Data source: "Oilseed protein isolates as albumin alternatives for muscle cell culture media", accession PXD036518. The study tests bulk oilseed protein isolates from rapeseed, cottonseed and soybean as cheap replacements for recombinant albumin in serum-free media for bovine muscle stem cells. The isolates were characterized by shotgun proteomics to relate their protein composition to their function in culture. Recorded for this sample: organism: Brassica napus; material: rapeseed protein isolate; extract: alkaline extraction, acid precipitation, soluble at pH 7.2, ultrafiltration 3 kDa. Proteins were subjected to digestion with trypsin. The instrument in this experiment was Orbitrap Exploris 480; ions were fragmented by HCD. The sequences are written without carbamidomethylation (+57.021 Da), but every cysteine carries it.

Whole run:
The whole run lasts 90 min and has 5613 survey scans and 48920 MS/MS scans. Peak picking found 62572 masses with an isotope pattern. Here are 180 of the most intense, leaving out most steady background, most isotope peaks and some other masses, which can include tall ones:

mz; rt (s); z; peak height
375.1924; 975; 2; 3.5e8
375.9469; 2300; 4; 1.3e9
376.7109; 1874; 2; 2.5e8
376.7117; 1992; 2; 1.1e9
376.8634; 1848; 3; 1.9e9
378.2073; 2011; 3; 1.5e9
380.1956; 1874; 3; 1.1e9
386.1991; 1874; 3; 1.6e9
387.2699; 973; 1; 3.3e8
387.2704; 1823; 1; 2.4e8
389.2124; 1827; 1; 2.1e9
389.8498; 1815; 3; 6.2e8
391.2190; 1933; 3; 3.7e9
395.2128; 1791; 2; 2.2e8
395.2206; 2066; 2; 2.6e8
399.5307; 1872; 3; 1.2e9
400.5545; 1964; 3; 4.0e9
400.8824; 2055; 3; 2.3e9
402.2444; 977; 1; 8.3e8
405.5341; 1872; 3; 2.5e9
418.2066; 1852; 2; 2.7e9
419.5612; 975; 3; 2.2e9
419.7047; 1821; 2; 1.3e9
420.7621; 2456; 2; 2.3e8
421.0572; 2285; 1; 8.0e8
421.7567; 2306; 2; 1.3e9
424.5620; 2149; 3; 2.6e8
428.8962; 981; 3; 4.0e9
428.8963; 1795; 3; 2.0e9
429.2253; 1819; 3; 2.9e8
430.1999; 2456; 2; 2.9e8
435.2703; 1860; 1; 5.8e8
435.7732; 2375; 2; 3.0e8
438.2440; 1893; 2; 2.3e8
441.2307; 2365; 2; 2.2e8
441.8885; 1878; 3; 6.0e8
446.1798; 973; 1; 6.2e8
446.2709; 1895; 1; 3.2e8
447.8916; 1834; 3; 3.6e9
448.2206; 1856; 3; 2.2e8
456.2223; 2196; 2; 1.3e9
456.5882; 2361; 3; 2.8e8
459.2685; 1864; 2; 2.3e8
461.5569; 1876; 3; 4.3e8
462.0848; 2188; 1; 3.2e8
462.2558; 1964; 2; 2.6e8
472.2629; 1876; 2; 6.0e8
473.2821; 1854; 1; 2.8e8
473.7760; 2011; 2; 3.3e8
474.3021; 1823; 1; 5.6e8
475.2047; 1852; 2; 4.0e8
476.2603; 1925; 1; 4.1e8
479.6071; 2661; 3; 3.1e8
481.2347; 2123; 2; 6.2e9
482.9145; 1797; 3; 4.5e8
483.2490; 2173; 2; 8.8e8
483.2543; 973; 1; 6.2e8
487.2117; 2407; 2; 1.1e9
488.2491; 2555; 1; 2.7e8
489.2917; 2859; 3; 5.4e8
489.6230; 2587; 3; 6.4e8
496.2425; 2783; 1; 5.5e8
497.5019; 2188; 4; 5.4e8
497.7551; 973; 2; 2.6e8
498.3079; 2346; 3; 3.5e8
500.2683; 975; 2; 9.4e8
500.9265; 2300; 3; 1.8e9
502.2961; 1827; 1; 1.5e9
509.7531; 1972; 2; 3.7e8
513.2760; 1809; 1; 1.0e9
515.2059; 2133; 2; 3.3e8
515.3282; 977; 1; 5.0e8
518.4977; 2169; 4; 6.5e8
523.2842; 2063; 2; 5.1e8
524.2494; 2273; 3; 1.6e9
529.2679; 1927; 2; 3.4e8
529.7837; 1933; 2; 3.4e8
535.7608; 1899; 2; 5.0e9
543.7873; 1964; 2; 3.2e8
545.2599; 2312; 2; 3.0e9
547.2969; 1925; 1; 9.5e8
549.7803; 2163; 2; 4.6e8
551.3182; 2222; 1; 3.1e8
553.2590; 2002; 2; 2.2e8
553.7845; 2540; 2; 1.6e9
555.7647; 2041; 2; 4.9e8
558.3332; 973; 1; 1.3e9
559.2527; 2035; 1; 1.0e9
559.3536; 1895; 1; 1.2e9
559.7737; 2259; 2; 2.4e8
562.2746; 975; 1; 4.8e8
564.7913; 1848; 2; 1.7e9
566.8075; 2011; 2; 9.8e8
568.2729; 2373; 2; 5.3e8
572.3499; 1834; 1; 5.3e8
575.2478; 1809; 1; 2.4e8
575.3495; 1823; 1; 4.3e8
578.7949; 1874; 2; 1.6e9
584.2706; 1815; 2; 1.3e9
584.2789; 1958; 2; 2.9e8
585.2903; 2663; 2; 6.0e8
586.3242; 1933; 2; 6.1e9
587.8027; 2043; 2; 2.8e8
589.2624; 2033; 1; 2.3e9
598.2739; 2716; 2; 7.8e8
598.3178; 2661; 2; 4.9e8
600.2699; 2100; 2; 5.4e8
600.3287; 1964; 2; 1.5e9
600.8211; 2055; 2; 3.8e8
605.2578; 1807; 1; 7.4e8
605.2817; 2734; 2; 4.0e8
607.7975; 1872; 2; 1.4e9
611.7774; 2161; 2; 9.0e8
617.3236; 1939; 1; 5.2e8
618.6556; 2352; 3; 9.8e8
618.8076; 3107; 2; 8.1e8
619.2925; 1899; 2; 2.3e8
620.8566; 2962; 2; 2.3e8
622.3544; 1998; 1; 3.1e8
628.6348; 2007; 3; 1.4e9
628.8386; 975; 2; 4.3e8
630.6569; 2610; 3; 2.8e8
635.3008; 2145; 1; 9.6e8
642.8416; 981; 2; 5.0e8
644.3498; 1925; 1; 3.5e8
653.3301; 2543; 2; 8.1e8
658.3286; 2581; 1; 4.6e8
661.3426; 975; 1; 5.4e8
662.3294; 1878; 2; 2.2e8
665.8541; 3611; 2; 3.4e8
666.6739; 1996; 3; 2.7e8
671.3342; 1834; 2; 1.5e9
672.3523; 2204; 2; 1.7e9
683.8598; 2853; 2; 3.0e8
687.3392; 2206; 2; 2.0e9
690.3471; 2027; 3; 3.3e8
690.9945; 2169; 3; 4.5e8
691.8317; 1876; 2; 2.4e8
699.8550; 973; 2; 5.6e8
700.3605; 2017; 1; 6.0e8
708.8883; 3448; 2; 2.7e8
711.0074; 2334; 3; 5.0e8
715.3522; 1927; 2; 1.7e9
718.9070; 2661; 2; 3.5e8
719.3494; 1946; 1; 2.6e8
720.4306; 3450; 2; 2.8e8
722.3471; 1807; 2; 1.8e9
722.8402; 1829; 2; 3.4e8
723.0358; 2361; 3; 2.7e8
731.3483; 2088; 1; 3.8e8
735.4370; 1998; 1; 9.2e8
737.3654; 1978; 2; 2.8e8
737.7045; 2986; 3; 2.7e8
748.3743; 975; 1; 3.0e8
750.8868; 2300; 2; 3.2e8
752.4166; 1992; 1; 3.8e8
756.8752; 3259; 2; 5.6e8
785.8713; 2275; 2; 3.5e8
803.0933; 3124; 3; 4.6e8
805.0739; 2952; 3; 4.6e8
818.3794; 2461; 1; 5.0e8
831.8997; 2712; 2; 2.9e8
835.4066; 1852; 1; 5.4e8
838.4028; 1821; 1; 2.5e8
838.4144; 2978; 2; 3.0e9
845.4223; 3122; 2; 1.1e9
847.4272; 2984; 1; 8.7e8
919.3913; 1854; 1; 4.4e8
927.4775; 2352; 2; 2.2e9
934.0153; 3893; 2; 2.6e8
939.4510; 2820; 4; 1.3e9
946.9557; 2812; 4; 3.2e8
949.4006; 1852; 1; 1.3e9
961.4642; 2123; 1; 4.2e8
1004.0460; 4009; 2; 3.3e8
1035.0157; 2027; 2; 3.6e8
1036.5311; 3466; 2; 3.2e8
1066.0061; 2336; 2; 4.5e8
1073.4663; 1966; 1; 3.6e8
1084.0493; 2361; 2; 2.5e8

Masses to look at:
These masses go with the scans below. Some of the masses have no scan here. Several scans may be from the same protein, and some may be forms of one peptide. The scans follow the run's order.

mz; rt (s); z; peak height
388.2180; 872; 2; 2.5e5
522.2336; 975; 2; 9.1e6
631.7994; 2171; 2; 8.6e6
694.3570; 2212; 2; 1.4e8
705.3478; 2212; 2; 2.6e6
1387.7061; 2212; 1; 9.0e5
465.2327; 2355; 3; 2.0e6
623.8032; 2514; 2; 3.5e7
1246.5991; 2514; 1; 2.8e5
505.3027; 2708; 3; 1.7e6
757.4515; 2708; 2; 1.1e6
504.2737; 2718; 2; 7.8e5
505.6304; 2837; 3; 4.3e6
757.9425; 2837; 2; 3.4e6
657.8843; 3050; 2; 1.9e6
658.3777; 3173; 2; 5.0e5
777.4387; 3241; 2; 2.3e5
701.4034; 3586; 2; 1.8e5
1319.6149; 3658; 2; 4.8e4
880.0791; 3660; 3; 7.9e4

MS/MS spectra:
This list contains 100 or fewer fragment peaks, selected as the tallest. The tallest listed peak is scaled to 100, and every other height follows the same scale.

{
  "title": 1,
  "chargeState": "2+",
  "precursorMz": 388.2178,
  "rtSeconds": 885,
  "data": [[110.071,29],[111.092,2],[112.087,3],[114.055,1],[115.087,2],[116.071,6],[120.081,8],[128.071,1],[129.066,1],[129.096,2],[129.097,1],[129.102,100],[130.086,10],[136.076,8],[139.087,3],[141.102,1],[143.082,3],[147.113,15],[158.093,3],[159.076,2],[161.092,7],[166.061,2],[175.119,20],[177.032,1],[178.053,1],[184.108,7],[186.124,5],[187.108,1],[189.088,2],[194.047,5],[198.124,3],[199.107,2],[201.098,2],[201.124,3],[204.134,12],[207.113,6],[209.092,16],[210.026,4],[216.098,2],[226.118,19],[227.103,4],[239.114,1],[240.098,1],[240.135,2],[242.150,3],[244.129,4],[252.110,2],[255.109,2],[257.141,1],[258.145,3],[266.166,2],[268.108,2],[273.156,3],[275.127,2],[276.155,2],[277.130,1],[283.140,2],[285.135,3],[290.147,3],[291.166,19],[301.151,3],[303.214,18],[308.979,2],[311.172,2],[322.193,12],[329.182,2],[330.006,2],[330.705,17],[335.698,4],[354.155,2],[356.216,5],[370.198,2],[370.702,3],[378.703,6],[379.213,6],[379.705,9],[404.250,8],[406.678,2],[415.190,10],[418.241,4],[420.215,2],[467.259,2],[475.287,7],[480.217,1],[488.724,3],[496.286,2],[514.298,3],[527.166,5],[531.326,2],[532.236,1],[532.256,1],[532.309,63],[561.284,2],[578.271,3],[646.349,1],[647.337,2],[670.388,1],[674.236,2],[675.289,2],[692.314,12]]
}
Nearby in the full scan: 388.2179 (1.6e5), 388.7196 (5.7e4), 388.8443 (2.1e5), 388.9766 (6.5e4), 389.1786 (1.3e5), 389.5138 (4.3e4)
Possible sequences: {"KDGKAEK": "medium", "DKAGKEK": "very low"}
Different peptides fit this precursor.
Identified fragments (first sequence): 129.102 [y1-H2O]; 130.086 [y1-NH3]; 147.113 [y1]; 226.118 [b2-H2O]; 227.103 [b2-NH3]; 244.129 [b2]; 258.145 [y2-H2O]; 273.156 [a3]; 276.155 [y2]; 283.140 [b3-H2O]; 301.151 [b3]; 329.182 [y3-H2O]; 379.213 [parent-H2O^2+]; 379.705 [parent-NH3^2+]; 475.287 [y4]; 514.298 [y5-H2O]; 532.309 [y5]; 647.337 [y6]

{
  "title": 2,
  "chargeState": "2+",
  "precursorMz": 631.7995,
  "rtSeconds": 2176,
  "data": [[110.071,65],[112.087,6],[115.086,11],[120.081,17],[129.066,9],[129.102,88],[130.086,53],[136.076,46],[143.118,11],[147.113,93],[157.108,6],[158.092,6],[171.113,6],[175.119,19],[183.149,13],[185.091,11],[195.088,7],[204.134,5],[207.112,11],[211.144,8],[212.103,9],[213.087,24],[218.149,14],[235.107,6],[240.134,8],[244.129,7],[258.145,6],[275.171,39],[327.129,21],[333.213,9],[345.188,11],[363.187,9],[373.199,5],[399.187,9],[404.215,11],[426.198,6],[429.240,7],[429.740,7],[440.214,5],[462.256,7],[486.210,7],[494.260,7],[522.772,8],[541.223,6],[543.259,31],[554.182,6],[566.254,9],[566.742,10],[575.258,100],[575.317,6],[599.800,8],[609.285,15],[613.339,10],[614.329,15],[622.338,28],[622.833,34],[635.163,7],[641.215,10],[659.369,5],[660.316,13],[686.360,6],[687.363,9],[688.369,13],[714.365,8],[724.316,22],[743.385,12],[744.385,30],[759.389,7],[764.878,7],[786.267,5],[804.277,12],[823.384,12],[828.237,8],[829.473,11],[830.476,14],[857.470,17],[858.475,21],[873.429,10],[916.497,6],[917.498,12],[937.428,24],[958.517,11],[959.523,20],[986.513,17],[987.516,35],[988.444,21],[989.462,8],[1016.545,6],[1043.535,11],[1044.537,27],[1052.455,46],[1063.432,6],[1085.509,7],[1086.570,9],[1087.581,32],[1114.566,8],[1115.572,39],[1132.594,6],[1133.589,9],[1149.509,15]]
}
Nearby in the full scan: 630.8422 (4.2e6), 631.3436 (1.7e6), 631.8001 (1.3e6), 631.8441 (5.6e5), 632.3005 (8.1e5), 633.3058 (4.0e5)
Possible sequences: {"LPDNVDM(+15.99)ESVK": "high"}
Identified fragments: 129.102 [y1-H2O]; 130.086 [y1-NH3]; 147.113 [y1]; 183.149 [a2]; 211.144 [b2]; 327.129 [int PDN]; 333.213 [y3]; 426.198 [int PDNV]; 440.214 [b4]; 462.256 [y4]; 541.223 [int PDNVD]; 543.259 [y10-CH4SO^2+]; 566.254 [y10-H2O^2+]; 566.742 [y10-NH3^2+]; 575.258 [y10^2+]; 599.800 [parent-CH4SO^2+]; 609.285 [y5]; 660.316 [y6-CH4SO]; 724.316 [y6]; 759.389 [y7-CH4SO]; 823.384 [y7]; 873.429 [y8-CH4SO]; 937.428 [y8]; 1052.455 [y9]; 1085.509 [y10-CH4SO]; 1149.509 [y10]
Likely interfering peptide: RTSPPFGLEGAK (2+, m/z 630.34): 218.149 [y2]; 275.171 [y3]; 345.188 [b3]; 404.215 [y4]; 686.360 [b6]; 743.385 [b7]

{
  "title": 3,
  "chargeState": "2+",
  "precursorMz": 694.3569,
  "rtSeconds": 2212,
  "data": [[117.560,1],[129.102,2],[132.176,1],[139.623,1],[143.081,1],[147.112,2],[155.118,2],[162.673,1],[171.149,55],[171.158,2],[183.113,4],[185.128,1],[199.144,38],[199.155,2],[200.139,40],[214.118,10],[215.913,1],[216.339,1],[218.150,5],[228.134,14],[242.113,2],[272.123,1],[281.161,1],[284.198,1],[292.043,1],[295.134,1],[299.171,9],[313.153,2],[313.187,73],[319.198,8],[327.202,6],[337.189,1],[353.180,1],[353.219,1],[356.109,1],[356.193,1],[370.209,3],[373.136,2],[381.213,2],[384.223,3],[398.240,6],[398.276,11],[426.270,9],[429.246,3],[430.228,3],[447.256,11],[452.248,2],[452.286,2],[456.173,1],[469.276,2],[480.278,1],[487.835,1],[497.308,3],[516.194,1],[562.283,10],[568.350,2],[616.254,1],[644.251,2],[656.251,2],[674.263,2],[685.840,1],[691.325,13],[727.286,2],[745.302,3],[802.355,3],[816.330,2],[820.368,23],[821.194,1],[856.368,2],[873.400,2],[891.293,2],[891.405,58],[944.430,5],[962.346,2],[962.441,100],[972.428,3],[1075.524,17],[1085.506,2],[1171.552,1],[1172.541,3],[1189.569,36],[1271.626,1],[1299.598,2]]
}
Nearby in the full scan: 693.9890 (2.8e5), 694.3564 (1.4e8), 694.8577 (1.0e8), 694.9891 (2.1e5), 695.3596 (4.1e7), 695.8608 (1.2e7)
Possible sequences: {"VVNIAAEEDQTAK": "high"}
Identified fragments: 129.102 [y1-H2O]; 143.081 [int AA]; 147.112 [y1]; 171.149 [a2]; 185.128 [int IA]; 199.144 [b2]; 200.139 [y2-H2O]; 214.118 [int VN]; 218.150 [y2]; 228.134 [int NI]; 272.123 [int AAE]; 299.171 [int NIA]; 313.187 [b3]; 319.198 [y3]; 327.202 [int VNI]; 370.209 [int NIAA]; 373.136 [int EDQ]; 398.240 [int VNIA]; 398.276 [a4]; 426.270 [b4]; 429.246 [y4-H2O]; 430.228 [y4-NH3]; 447.256 [y4]; 480.278 [b5-NH3]; 497.308 [b5]; 562.283 [y5]; 568.350 [b6]; 685.840 [parent-NH3^2+]; 691.325 [y6]; 802.355 [y7-H2O]; 820.368 [y7]; 873.400 [y8-H2O]; 891.405 [y8]; 944.430 [y9-H2O]; 962.441 [y9]; 1075.524 [y10]; 1171.552 [y11-H2O]; 1172.541 [y11-NH3]; 1189.569 [y11]

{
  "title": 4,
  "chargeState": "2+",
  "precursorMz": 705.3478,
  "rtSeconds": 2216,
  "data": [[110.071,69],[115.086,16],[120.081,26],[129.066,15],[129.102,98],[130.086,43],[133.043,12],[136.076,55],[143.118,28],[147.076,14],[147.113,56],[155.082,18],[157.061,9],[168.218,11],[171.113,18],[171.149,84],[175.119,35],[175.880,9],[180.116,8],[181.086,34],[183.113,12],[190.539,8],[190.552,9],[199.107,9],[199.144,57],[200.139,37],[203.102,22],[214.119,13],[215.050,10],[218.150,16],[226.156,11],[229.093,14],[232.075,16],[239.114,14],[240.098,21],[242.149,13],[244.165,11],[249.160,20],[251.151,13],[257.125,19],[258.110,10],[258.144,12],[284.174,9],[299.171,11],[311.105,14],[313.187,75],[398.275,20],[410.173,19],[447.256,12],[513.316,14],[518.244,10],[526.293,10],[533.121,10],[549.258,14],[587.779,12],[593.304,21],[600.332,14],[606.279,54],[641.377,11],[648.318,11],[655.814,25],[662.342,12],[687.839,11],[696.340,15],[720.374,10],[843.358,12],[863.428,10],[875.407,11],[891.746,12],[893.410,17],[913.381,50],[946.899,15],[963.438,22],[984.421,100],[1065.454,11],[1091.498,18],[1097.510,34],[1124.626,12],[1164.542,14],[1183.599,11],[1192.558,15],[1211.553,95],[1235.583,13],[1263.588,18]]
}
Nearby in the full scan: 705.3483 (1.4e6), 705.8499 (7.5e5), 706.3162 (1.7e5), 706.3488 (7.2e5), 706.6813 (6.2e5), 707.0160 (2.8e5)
Relative to scan 3, this peptide measures about 21.98 Da heavier. Recurring here: that scan's b2, b3, y1, y2 and y4. Shifted by that mass: scan 3's y8 to 913.381, y9 to 984.421, y10 to 1097.510, y11 to 1211.553.
Possible sequences: {"VVNIAAEEDQTAK, carrying a sodium ion in place of a proton (+21.982 Da) at an undetermined site": "fairly high"}
Identified fragments: 129.102 [y1-H2O]; 130.086 [y1-NH3]; 147.113 [y1]; 171.149 [a2]; 199.144 [b2]; 200.139 [y2-H2O]; 214.119 [int VN]; 218.150 [y2]; 299.171 [int NIA]; 313.187 [b3]; 447.256 [y4]; 549.258 [y10^2+]; 606.279 [y11^2+]; 655.814 [y12^2+]; 696.340 [parent-H2O^2+]; 913.381 [y8]; 963.438 [b9]; 984.421 [y9]; 1091.498 [b10]; 1097.510 [y10]; 1211.553 [y11]; 1235.583 [a12]; 1263.588 [b12]

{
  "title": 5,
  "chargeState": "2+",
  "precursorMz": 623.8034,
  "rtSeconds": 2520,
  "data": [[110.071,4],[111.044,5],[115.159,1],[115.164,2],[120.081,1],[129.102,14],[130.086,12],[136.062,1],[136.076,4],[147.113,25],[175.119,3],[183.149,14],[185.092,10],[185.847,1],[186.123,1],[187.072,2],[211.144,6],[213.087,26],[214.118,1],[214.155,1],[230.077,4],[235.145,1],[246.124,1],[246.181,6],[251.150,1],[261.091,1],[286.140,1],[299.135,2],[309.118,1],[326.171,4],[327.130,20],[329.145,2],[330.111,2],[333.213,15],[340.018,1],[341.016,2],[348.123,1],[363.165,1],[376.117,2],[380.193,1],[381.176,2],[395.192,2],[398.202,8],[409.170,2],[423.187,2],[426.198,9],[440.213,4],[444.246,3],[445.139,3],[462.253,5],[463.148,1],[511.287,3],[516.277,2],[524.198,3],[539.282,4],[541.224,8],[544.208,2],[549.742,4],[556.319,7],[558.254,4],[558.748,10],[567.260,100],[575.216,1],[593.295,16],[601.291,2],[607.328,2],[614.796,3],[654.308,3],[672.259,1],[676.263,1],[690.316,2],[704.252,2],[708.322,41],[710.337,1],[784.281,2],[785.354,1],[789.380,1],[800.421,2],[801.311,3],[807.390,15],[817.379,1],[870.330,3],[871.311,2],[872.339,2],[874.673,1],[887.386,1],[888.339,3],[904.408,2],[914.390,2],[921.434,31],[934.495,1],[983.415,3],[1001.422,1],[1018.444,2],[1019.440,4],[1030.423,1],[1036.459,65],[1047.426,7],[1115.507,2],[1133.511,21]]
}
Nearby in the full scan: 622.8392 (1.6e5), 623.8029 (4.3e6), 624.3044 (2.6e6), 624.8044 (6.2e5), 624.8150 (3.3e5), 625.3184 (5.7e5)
Against scan 2, this peptide measures about 15.99 Da lighter. Shared peaks include that scan's b2, b4, y1, y3 and y4. Shifted by that mass: scan 2's y5 to 593.295, y6 to 708.322, y7 to 807.390, y8 to 921.434, y9 to 1036.459.
Possible sequences: {"LPDNVDMESVK": "high"}
Identified fragments: 129.102 [y1-H2O]; 130.086 [y1-NH3]; 147.113 [y1]; 183.149 [a2]; 185.092 [int PD-CO]; 186.123 [int NV-CO]; 211.144 [b2]; 213.087 [int PD]; 214.118 [int NV]; 230.077 [int DN]; 246.181 [y2]; 261.091 [int ME]; 326.171 [b3]; 327.130 [int PDN]; 329.145 [int DNV]; 330.111 [int MES-H2O]; 333.213 [y3]; 348.123 [int MES]; 376.117 [int DME]; 395.192 [y7-H2O^2+]; 423.187 [b4-NH3]; 426.198 [int PDNV]; 440.213 [b4]; 444.246 [y4-H2O]; 462.253 [y4]; 463.148 [int DMES]; 511.287 [a5]; 539.282 [b5]; 541.224 [int PDNVD]; 558.254 [y10-H2O^2+]; 558.748 [y10-NH3^2+]; 567.260 [y10^2+]; 593.295 [y5]; 614.796 [parent-H2O^2+]; 654.308 [b6]; 690.316 [y6-H2O]; 708.322 [y6]; 785.354 [b7]; 789.380 [y7-H2O]; 807.390 [y7]; 904.408 [y8-NH3]; 914.390 [b8]; 921.434 [y8]; 983.415 [b9-H2O]; 1001.422 [b9]; 1018.444 [y9-H2O]; 1019.440 [y9-NH3]; 1036.459 [y9]; 1115.507 [y10-H2O]; 1133.511 [y10]

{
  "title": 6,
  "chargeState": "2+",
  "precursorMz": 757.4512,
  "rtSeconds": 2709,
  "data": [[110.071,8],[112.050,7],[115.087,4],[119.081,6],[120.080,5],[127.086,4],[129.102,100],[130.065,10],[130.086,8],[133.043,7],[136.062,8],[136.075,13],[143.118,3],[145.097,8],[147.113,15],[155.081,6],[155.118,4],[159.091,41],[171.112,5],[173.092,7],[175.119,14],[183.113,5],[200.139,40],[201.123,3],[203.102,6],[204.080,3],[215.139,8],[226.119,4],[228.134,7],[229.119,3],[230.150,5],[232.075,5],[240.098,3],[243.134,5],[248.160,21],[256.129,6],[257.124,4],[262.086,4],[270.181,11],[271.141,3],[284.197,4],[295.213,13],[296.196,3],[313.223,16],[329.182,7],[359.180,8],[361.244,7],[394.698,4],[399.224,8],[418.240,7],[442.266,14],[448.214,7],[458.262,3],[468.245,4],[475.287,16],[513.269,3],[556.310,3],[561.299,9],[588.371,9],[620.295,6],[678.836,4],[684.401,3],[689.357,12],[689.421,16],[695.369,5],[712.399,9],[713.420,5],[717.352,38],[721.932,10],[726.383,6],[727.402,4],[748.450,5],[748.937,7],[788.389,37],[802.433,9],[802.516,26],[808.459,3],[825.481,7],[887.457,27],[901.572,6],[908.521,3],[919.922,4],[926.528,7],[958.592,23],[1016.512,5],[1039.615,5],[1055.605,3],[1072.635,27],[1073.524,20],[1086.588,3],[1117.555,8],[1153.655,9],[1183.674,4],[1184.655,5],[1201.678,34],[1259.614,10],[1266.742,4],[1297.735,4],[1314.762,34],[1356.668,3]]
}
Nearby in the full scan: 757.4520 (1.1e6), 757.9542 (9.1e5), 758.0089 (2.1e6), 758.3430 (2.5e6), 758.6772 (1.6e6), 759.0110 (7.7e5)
Possible sequences: {"AKLENGVLTINLTK": "high"}
Identified fragments: 129.102 [y1-H2O]; 130.086 [y1-NH3]; 147.113 [y1]; 183.113 [b2-NH3]; 200.139 [b2]; 215.139 [int LT]; 228.134 [int IN]; 230.150 [y2-H2O]; 243.134 [int LE]; 248.160 [y2]; 270.181 [int GVL]; 271.141 [int NGV]; 295.213 [b3-H2O]; 296.196 [b3-NH3]; 313.223 [b3]; 329.182 [int TIN]; 361.244 [y3]; 442.266 [b4]; 458.262 [y4-NH3]; 475.287 [y4]; 556.310 [b5]; 588.371 [y5]; 684.401 [b13^2+]; 689.421 [y6]; 695.369 [b7-NH3]; 712.399 [b7]; 713.420 [y13-NH3^2+]; 721.932 [y13^2+]; 748.450 [parent-H2O^2+]; 748.937 [parent-NH3^2+]; 808.459 [b8-NH3]; 825.481 [b8]; 901.572 [y8]; 908.521 [b9-H2O]; 926.528 [b9]; 958.592 [y9]; 1039.615 [b10]; 1055.605 [y10-NH3]; 1072.635 [y10]; 1153.655 [b11]; 1183.674 [y11-H2O]; 1184.655 [y11-NH3]; 1201.678 [y11]; 1266.742 [b12]; 1297.735 [y12-NH3]; 1314.762 [y12]
Likely interfering peptide: ATTCSQSNYWWVAPSDKDR (3+, m/z 758.01): 173.092 [b2]; 175.119 [y1]; 418.240 [y3]; 620.295 [y5]; 717.352 [y6]; 788.389 [y7]; 887.457 [y8]; 1259.614 [y10]

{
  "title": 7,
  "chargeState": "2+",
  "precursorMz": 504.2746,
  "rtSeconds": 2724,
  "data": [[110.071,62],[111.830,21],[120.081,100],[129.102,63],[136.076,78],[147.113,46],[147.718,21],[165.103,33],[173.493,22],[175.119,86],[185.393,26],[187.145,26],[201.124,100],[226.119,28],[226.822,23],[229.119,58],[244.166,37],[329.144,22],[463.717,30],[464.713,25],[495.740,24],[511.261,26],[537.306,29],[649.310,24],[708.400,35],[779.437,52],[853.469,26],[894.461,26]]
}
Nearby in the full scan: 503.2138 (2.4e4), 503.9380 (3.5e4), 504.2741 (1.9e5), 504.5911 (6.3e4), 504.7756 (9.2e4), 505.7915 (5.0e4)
Possible sequences: none found

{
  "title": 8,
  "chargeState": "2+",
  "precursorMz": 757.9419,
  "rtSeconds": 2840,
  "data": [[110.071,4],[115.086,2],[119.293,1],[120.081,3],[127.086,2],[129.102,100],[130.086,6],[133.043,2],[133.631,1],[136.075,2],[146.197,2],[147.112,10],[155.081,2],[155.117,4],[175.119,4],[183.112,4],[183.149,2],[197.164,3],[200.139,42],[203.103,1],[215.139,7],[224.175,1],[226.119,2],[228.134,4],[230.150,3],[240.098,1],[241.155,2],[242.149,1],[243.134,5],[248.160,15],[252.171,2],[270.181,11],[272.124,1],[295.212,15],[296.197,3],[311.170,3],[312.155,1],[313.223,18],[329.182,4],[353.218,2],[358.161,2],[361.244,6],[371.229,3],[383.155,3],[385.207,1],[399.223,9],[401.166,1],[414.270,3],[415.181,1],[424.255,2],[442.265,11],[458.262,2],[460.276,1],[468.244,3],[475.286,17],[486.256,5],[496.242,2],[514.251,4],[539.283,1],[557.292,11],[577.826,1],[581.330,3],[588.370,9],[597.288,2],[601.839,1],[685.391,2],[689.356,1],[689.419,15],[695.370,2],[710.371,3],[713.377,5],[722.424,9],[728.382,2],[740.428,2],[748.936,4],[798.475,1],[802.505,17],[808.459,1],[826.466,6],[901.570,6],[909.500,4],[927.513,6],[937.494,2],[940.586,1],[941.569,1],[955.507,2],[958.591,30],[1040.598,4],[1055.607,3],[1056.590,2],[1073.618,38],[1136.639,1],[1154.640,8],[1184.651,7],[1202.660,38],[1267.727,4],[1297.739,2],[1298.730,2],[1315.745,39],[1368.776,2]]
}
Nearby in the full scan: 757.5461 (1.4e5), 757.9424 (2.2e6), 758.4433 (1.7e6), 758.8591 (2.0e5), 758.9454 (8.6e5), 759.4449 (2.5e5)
Relative to scan 6, this peptide measures about 0.98 Da heavier. Shared peaks include that scan's y1, y2, y3, y4, y5, y6, y8 and y9. Moved by the same mass: scan 6's b5 to 557.292, b7 to 713.377, b8 to 826.466, b9 to 927.513, b10 to 1040.598.
Possible sequences: {"AKLEN(+0.98)GVLTINLTK": "high"}
Identified fragments: 129.102 [y1-H2O]; 130.086 [y1-NH3]; 147.112 [y1]; 183.112 [b2-NH3]; 200.139 [b2]; 215.139 [int LT]; 228.134 [int IN]; 230.150 [y2-H2O]; 243.134 [int LE]; 248.160 [y2]; 270.181 [int GVL]; 272.124 [int N(+0.98)GV]; 295.212 [b3-H2O]; 296.197 [b3-NH3]; 311.170 [int TIN-H2O]; 313.223 [b3]; 329.182 [int TIN]; 353.218 [int KLE-H2O]; 358.161 [int LEN(+0.98)]; 361.244 [y3]; 371.229 [int KLE]; 385.207 [int N(+0.98)GVL]; 401.166 [int EN(+0.98)GV]; 414.270 [a4]; 415.181 [int LEN(+0.98)G]; 424.255 [b4-H2O]; 442.265 [b4]; 458.262 [y4-NH3]; 475.286 [y4]; 486.256 [int KLEN(+0.98)]; 539.283 [b5-H2O]; 557.292 [b5]; 577.826 [b11^2+]; 588.370 [y5]; 597.288 [b6-NH3]; 601.839 [y11^2+]; 685.391 [a7]; 689.419 [y6]; 695.370 [b7-H2O]; 713.377 [b7]; 722.424 [y13^2+]; 748.936 [parent-H2O^2+]; 798.475 [a8]; 802.505 [y7]; 808.459 [b8-H2O]; 826.466 [b8]; 901.570 [y8]; 909.500 [b9-H2O]; 927.513 [b9]; 940.586 [y9-H2O]; 941.569 [y9-NH3]; 958.591 [y9]; 1040.598 [b10]; 1055.607 [y10-H2O]; 1056.590 [y10-NH3]; 1073.618 [y10]; 1136.639 [b11-H2O]; 1154.640 [b11]; 1184.651 [y11-H2O]; 1202.660 [y11]; 1267.727 [b12]; 1297.739 [y12-H2O]; 1298.730 [y12-NH3]; 1315.745 [y12]; 1368.776 [b13]

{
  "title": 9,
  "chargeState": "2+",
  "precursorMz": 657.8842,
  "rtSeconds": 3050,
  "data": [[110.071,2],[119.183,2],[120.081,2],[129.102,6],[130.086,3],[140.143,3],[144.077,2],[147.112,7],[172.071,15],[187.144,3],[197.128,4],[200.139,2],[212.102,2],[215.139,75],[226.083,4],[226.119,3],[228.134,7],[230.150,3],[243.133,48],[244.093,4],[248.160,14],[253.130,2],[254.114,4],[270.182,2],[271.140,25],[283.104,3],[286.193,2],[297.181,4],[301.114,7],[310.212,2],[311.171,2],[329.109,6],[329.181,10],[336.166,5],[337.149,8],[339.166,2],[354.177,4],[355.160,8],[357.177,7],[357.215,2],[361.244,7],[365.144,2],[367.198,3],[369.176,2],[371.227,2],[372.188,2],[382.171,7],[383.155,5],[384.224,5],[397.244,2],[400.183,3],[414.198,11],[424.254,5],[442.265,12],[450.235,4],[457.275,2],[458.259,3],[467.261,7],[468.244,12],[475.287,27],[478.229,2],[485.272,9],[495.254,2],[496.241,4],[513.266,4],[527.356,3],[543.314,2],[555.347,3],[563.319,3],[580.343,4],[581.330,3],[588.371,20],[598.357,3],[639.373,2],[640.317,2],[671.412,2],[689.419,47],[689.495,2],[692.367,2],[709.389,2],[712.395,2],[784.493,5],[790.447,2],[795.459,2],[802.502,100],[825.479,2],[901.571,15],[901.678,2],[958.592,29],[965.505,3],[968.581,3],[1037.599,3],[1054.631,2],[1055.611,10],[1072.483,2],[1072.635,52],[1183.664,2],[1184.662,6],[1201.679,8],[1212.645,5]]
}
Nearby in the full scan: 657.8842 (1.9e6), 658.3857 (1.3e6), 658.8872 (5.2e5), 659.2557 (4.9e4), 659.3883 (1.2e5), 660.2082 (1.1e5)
Relative to scan 6, the neutral mass is about 199.13 Da lighter. Recurring here: scan 6's y3, y4, y5, y6, y8, y9, y10 and y11. Shifted by that mass: scan 6's b4 to 243.133 (b2 here), b5 to 357.177 (b3 here), b7 to 513.266 (b5 here).
Possible sequences: {"LENGVLTINLTK": "high"}
Identified fragments: 129.102 [y1-H2O]; 130.086 [y1-NH3]; 144.077 [int NG-CO]; 147.112 [y1]; 172.071 [int NG]; 200.139 [int IN-CO]; 215.139 [a2]; 226.083 [int EN-H2O]; 228.134 [int IN]; 230.150 [y2-H2O]; 243.133 [b2]; 244.093 [int EN]; 248.160 [y2]; 270.182 [int GVL]; 271.140 [int NGV]; 283.104 [int ENG-H2O]; 301.114 [int ENG]; 329.181 [a3]; 339.166 [b3-H2O]; 357.177 [b3]; 361.244 [y3]; 371.227 [int GVLT]; 384.224 [int NGVL]; 400.183 [int ENGV]; 414.198 [b4]; 442.265 [int LTIN]; 457.275 [y4-H2O]; 458.259 [y4-NH3]; 475.287 [y4]; 485.272 [a5]; 495.254 [b5-H2O]; 496.241 [b5-NH3]; 513.266 [b5]; 588.371 [y5]; 671.412 [y6-H2O]; 689.419 [y6]; 709.389 [b7-H2O]; 784.493 [y7-H2O]; 802.502 [y7]; 901.571 [y8]; 958.592 [y9]; 1054.631 [y10-H2O]; 1055.611 [y10-NH3]; 1072.635 [y10]; 1183.664 [y11-H2O]; 1201.679 [y11]

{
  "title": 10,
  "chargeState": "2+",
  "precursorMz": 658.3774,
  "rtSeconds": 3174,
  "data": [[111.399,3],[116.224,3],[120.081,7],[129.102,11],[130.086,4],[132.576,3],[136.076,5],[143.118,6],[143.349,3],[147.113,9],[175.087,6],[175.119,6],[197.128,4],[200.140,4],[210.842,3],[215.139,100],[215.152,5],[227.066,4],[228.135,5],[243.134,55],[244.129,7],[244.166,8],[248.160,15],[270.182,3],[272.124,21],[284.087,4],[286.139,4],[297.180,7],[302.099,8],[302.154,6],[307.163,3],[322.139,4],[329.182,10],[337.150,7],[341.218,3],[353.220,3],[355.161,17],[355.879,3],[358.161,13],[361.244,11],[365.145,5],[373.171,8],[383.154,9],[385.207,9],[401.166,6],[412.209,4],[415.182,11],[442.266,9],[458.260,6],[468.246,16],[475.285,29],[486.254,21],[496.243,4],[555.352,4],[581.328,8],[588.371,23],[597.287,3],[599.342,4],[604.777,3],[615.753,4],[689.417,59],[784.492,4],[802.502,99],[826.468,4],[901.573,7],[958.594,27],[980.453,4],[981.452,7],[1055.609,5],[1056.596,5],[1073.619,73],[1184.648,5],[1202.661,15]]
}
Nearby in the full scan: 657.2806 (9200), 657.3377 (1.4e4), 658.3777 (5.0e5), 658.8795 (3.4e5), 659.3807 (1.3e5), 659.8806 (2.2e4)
Against scan 9, the neutral mass is about 0.99 Da heavier. Recurring here: that scan's y2, y3, y4, y5, y6, y7, y8 and y9. Shifted by that mass: that scan's b3 to 358.161, b4 to 415.182, y10 to 1073.619, y11 to 1202.661.
Possible sequences: {"LEN(+0.98)GVLTINLTK": "high"}
Identified fragments: 129.102 [y1-H2O]; 130.086 [y1-NH3]; 147.113 [y1]; 200.140 [int IN-CO]; 215.139 [a2]; 228.135 [int IN]; 243.134 [b2]; 248.160 [y2]; 270.182 [int GVL]; 272.124 [int N(+0.98)GV]; 284.087 [int EN(+0.98)G-H2O]; 302.099 [int EN(+0.98)G]; 329.182 [int TIN]; 341.218 [int INL]; 358.161 [b3]; 361.244 [y3]; 385.207 [int N(+0.98)GVL]; 401.166 [int EN(+0.98)GV]; 415.182 [b4]; 442.266 [int LTIN]; 458.260 [y4-NH3]; 475.285 [y4]; 496.243 [b5-H2O]; 588.371 [y5]; 689.417 [y6]; 784.492 [y7-H2O]; 802.502 [y7]; 901.573 [y8]; 958.594 [y9]; 1055.609 [y10-H2O]; 1056.596 [y10-NH3]; 1073.619 [y10]; 1184.648 [y11-H2O]; 1202.661 [y11]

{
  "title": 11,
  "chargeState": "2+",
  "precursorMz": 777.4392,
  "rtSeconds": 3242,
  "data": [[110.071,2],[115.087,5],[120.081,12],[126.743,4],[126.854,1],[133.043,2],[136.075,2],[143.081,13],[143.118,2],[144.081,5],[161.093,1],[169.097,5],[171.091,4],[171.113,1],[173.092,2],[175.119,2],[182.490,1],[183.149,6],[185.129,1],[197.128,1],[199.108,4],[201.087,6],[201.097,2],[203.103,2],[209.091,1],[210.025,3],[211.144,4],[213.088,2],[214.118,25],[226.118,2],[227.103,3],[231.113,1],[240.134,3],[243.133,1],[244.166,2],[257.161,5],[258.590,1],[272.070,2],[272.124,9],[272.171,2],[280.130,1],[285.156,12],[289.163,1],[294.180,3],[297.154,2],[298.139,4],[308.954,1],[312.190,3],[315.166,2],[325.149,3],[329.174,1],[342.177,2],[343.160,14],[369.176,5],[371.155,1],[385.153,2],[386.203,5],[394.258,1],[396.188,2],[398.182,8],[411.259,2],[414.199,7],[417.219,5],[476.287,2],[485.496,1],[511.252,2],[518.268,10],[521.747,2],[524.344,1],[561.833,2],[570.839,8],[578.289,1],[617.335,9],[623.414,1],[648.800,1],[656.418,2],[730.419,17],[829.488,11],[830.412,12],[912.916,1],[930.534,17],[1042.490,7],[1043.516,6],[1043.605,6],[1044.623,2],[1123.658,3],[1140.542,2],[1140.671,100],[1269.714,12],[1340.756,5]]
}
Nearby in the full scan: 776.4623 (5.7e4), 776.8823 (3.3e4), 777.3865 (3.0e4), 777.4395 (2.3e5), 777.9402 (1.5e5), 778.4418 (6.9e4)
Possible sequences: {"AAAAEPLTVLVTGAGGR": "high"}
Identified fragments: 115.087 [a2]; 143.081 [b2]; 173.092 [int AE-CO]; 175.119 [y1]; 183.149 [int PL-CO]; 199.108 [int EP-CO]; 201.087 [int AE]; 209.091 [int EP-H2O]; 211.144 [int PL]; 214.118 [b3]; 227.103 [int EP]; 257.161 [a4]; 272.124 [int AAE]; 280.130 [int AEP-H2O]; 285.156 [b4]; 289.163 [y3]; 294.180 [int PLT-H2O]; 298.139 [int AEP]; 312.190 [int PLT]; 343.160 [int AAAE]; 369.176 [int AAEP]; 386.203 [a5]; 396.188 [b5-H2O]; 411.259 [int PLTV]; 414.199 [b5]; 417.219 [y5]; 511.252 [b6]; 518.268 [y6]; 524.344 [int PLTVL]; 561.833 [y12-H2O^2+]; 570.839 [y12^2+]; 617.335 [y7]; 623.414 [int PLTVLV]; 730.419 [y8]; 829.488 [y9]; 930.534 [y10]; 1140.671 [y12]; 1269.714 [y13]; 1340.756 [y14]

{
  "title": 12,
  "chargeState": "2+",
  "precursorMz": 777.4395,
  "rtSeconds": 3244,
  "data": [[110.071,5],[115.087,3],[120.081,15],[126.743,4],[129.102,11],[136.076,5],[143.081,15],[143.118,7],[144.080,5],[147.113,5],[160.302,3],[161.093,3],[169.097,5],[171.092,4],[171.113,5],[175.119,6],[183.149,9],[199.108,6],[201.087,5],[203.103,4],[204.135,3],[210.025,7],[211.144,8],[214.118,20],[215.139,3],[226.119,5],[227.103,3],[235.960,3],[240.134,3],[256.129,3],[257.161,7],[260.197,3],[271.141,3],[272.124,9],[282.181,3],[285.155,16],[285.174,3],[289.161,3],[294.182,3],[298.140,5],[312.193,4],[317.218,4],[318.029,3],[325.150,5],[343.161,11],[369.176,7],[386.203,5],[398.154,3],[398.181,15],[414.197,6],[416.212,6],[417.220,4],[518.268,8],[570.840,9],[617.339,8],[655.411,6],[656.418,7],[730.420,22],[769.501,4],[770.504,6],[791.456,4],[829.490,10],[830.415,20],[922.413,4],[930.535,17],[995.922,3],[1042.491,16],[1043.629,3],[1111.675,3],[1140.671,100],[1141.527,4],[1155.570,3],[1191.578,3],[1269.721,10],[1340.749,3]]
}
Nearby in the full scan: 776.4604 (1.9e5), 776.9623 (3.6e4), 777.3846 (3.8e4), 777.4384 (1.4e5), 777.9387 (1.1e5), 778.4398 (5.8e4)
The same precursor as scan 11 and at about the same time. The peaks in common include scan 11's y7, y8, y9, y10, y12, y12^2+, y13 and y14.
Possible sequences: {"AAAAEPLTVLVTGAGGR": "high"}
Identified fragments: 115.087 [a2]; 143.081 [b2]; 175.119 [y1]; 183.149 [int PL-CO]; 199.108 [int EP-CO]; 201.087 [int AE]; 211.144 [int PL]; 214.118 [b3]; 215.139 [int LT]; 227.103 [int EP]; 257.161 [a4]; 272.124 [int AAE]; 285.155 [b4]; 289.161 [y3]; 294.182 [int PLT-H2O]; 298.140 [int AEP]; 312.193 [int PLT]; 343.161 [int AAAE]; 369.176 [int AAEP]; 386.203 [a5]; 414.197 [b5]; 417.220 [y5]; 518.268 [y6]; 570.840 [y12^2+]; 617.339 [y7]; 730.420 [y8]; 829.490 [y9]; 930.535 [y10]; 1043.629 [y11]; 1140.671 [y12]; 1269.721 [y13]; 1340.749 [y14]

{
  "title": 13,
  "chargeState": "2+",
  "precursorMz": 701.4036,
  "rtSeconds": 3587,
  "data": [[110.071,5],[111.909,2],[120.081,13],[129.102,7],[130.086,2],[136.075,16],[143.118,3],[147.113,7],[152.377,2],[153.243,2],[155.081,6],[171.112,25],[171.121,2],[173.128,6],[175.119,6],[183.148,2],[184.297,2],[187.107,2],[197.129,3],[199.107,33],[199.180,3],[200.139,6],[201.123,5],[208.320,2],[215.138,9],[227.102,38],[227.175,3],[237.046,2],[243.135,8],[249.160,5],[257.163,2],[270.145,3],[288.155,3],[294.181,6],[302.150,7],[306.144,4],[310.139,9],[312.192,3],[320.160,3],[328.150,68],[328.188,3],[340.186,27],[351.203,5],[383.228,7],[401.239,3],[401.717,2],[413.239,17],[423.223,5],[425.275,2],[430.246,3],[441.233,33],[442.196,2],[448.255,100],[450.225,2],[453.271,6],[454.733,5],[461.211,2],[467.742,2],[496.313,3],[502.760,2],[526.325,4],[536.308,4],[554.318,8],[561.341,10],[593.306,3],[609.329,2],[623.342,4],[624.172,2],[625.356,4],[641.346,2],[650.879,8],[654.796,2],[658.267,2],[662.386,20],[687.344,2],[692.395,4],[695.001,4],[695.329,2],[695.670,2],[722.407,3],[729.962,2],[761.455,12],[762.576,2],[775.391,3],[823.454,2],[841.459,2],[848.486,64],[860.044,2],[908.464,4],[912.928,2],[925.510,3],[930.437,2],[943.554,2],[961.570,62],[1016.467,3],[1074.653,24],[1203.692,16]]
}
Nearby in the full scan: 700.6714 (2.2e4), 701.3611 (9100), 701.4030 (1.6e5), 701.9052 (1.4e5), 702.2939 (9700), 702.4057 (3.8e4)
Possible sequences: {"TPEIISVTLPGFK": "high"}
Identified fragments: 120.081 [Imm-F]; 129.102 [y1-H2O]; 130.086 [y1-NH3]; 147.113 [y1]; 155.081 [int PG]; 171.112 [a2]; 173.128 [int IS-CO]; 187.107 [int SV]; 197.129 [int TL-H2O]; 199.107 [b2]; 199.180 [int II-CO]; 201.123 [int IS]; 215.138 [int TL]; 227.102 [int PE]; 227.175 [int II]; 243.135 [int EI]; 270.145 [int SVT-H2O]; 288.155 [int SVT]; 294.181 [y2]; 302.150 [int PGF]; 310.139 [b3-H2O]; 312.192 [int TLP]; 328.150 [b3]; 340.186 [int PEI]; 351.203 [y3]; 401.239 [int ISVT]; 413.239 [a4]; 423.223 [b4-H2O]; 430.246 [y4-H2O]; 441.233 [b4]; 448.255 [y4]; 453.271 [int PEII]; 526.325 [a5]; 536.308 [b5-H2O]; 554.318 [b5]; 561.341 [y5]; 623.342 [b6-H2O]; 641.346 [b6]; 650.879 [y12^2+]; 662.386 [y6]; 692.395 [parent-H2O^2+]; 722.407 [b7-H2O]; 761.455 [y7]; 823.454 [b8-H2O]; 841.459 [b8]; 848.486 [y8]; 943.554 [y9-H2O]; 961.570 [y9]; 1074.653 [y10]; 1203.692 [y11]

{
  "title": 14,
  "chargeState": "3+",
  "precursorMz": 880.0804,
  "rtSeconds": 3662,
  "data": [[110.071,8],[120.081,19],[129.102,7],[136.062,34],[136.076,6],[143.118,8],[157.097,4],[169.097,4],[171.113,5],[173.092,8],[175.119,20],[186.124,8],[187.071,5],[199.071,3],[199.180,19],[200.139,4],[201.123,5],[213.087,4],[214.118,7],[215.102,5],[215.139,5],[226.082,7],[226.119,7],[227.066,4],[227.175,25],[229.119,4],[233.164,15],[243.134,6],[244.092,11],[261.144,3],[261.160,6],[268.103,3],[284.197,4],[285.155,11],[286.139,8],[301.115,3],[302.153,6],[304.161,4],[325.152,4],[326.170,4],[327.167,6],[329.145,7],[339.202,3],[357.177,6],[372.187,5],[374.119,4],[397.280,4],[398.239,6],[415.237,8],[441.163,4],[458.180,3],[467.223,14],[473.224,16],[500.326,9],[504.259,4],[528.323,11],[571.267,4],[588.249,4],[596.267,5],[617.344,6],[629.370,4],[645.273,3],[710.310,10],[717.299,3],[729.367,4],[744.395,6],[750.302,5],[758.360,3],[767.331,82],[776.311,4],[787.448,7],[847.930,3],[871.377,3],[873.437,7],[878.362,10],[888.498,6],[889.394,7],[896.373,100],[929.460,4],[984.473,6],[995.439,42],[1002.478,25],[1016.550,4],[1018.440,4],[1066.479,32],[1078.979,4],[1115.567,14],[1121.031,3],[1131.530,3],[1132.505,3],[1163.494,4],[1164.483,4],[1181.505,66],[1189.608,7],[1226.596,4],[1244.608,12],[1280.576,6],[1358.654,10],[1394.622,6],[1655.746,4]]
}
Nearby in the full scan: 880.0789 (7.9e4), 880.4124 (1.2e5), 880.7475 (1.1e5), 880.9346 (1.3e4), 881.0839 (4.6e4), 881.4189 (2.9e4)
Possible sequences: {"LLMGLTDEELENVDAVEGNEYER": "high"}
Identified fragments: 136.076 [Imm-Y]; 143.118 [int GL-CO]; 171.113 [int GL]; 175.119 [y1]; 186.124 [int NV-CO]; 187.071 [int DA]; 199.180 [a2]; 201.123 [int VE-CO]; 214.118 [int NV]; 215.102 [int VD]; 215.139 [int LT]; 226.082 [int EN-H2O]; 227.175 [b2]; 229.119 [int VE]; 243.134 [int EL]; 244.092 [int EN]; 286.139 [int VDA]; 301.115 [int EGN]; 302.153 [int LMG]; 304.161 [y2]; 329.145 [int NVD]; 357.177 [int LEN]; 374.119 [int DEE]; 415.237 [b4]; 467.223 [y3]; 500.326 [a5]; 528.323 [b5]; 596.267 [y4]; 629.370 [b6]; 710.310 [y5]; 744.395 [b7]; 750.302 [y6-NH3]; 767.331 [y6]; 873.437 [b8]; 878.362 [y7-H2O]; 896.373 [y7]; 984.473 [b9-H2O]; 995.439 [y8]; 1002.478 [b9]; 1066.479 [y9]; 1115.567 [b10]; 1163.494 [y10-H2O]; 1164.483 [y10-NH3]; 1181.505 [y10]; 1226.596 [b11-H2O]; 1244.608 [b11]; 1280.576 [y11]; 1358.654 [b12]; 1394.622 [y12]

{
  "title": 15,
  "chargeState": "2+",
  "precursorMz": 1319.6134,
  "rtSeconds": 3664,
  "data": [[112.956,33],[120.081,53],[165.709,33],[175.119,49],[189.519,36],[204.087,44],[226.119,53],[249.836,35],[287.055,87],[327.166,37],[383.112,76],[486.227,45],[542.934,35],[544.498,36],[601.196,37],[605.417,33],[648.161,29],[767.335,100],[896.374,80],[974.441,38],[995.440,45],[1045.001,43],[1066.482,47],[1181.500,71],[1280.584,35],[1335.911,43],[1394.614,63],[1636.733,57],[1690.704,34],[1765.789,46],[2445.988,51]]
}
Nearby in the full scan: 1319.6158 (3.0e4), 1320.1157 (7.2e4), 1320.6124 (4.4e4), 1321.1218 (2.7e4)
The same neutral mass as scan 14, in a different charge state and at about the same time. Recurring here: that scan's y1, y6, y7, y8, y9, y10, y11 and y12.
Possible sequences: {"LLMGLTDEELENVDAVEGNEYER": "fairly high"}
Identified fragments: 175.119 [y1]; 767.335 [y6]; 896.374 [y7]; 995.440 [y8]; 1066.482 [y9]; 1181.500 [y10]; 1280.584 [y11]; 1394.614 [y12]; 1636.733 [y14]; 1765.789 [y15]

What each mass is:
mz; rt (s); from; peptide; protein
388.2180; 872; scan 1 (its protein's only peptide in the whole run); KDGKAEK (uncertain); hypothetical protein (A0A078FZT3), if the peptide is right (rests on one peptide)
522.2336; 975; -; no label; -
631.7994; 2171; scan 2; LPDNVDM(+15.99)ESVK; hypothetical protein (A0A816WF81)
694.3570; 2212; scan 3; VVNIAAEEDQTAK; hypothetical protein (A0A816WF81)
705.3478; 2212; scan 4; VVNIAAEEDQTAK, carrying a sodium ion in place of a proton (+21.982 Da) at an undetermined site; hypothetical protein (A0A816WF81)
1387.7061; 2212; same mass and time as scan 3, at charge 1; VVNIAAEEDQTAK; hypothetical protein (A0A816WF81)
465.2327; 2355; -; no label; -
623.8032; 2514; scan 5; LPDNVDMESVK; hypothetical protein (A0A816WF81)
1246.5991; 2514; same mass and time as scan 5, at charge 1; LPDNVDMESVK; hypothetical protein (A0A816WF81)
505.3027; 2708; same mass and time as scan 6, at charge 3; AKLENGVLTINLTK; hypothetical protein (A0A816WF81)
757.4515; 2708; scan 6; AKLENGVLTINLTK; hypothetical protein (A0A816WF81)
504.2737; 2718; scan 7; no label; -
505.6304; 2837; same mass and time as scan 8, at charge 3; AKLEN(+0.98)GVLTINLTK; hypothetical protein (A0A816WF81)
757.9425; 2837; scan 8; AKLEN(+0.98)GVLTINLTK; hypothetical protein (A0A816WF81)
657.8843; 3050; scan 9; LENGVLTINLTK; hypothetical protein (A0A816WF81)
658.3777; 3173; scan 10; LEN(+0.98)GVLTINLTK; hypothetical protein (A0A816WF81)
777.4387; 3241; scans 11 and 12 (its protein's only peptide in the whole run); AAAAEPLTVLVTGAGGR; hypothetical protein (A0A816JWT6) (rests on one peptide)
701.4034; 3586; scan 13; TPEIISVTLPGFK; Putative gamma-glutamylcyclotransferase (A0ABQ8DIS0)
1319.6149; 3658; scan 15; LLMGLTDEELENVDAVEGNEYER; Putative gamma-glutamylcyclotransferase (A0ABQ8DIS0)
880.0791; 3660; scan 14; LLMGLTDEELENVDAVEGNEYER; Putative gamma-glutamylcyclotransferase (A0ABQ8DIS0)

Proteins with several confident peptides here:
- Scans 2, 3, 4, 5, 6, 8, 9 and 10: 4 peptides of hypothetical protein (DARMORV10_A03P28880.1, A0A816WF81). These scans cover residues 141-165 and 176-188 of its 197 residues.
- Scans 13, 14 and 15: 2 peptides of Putative gamma-glutamylcyclotransferase (HID58_015004, A0ABQ8DIS0). These scans cover residues 30-42 and 66-88 of its 166 residues.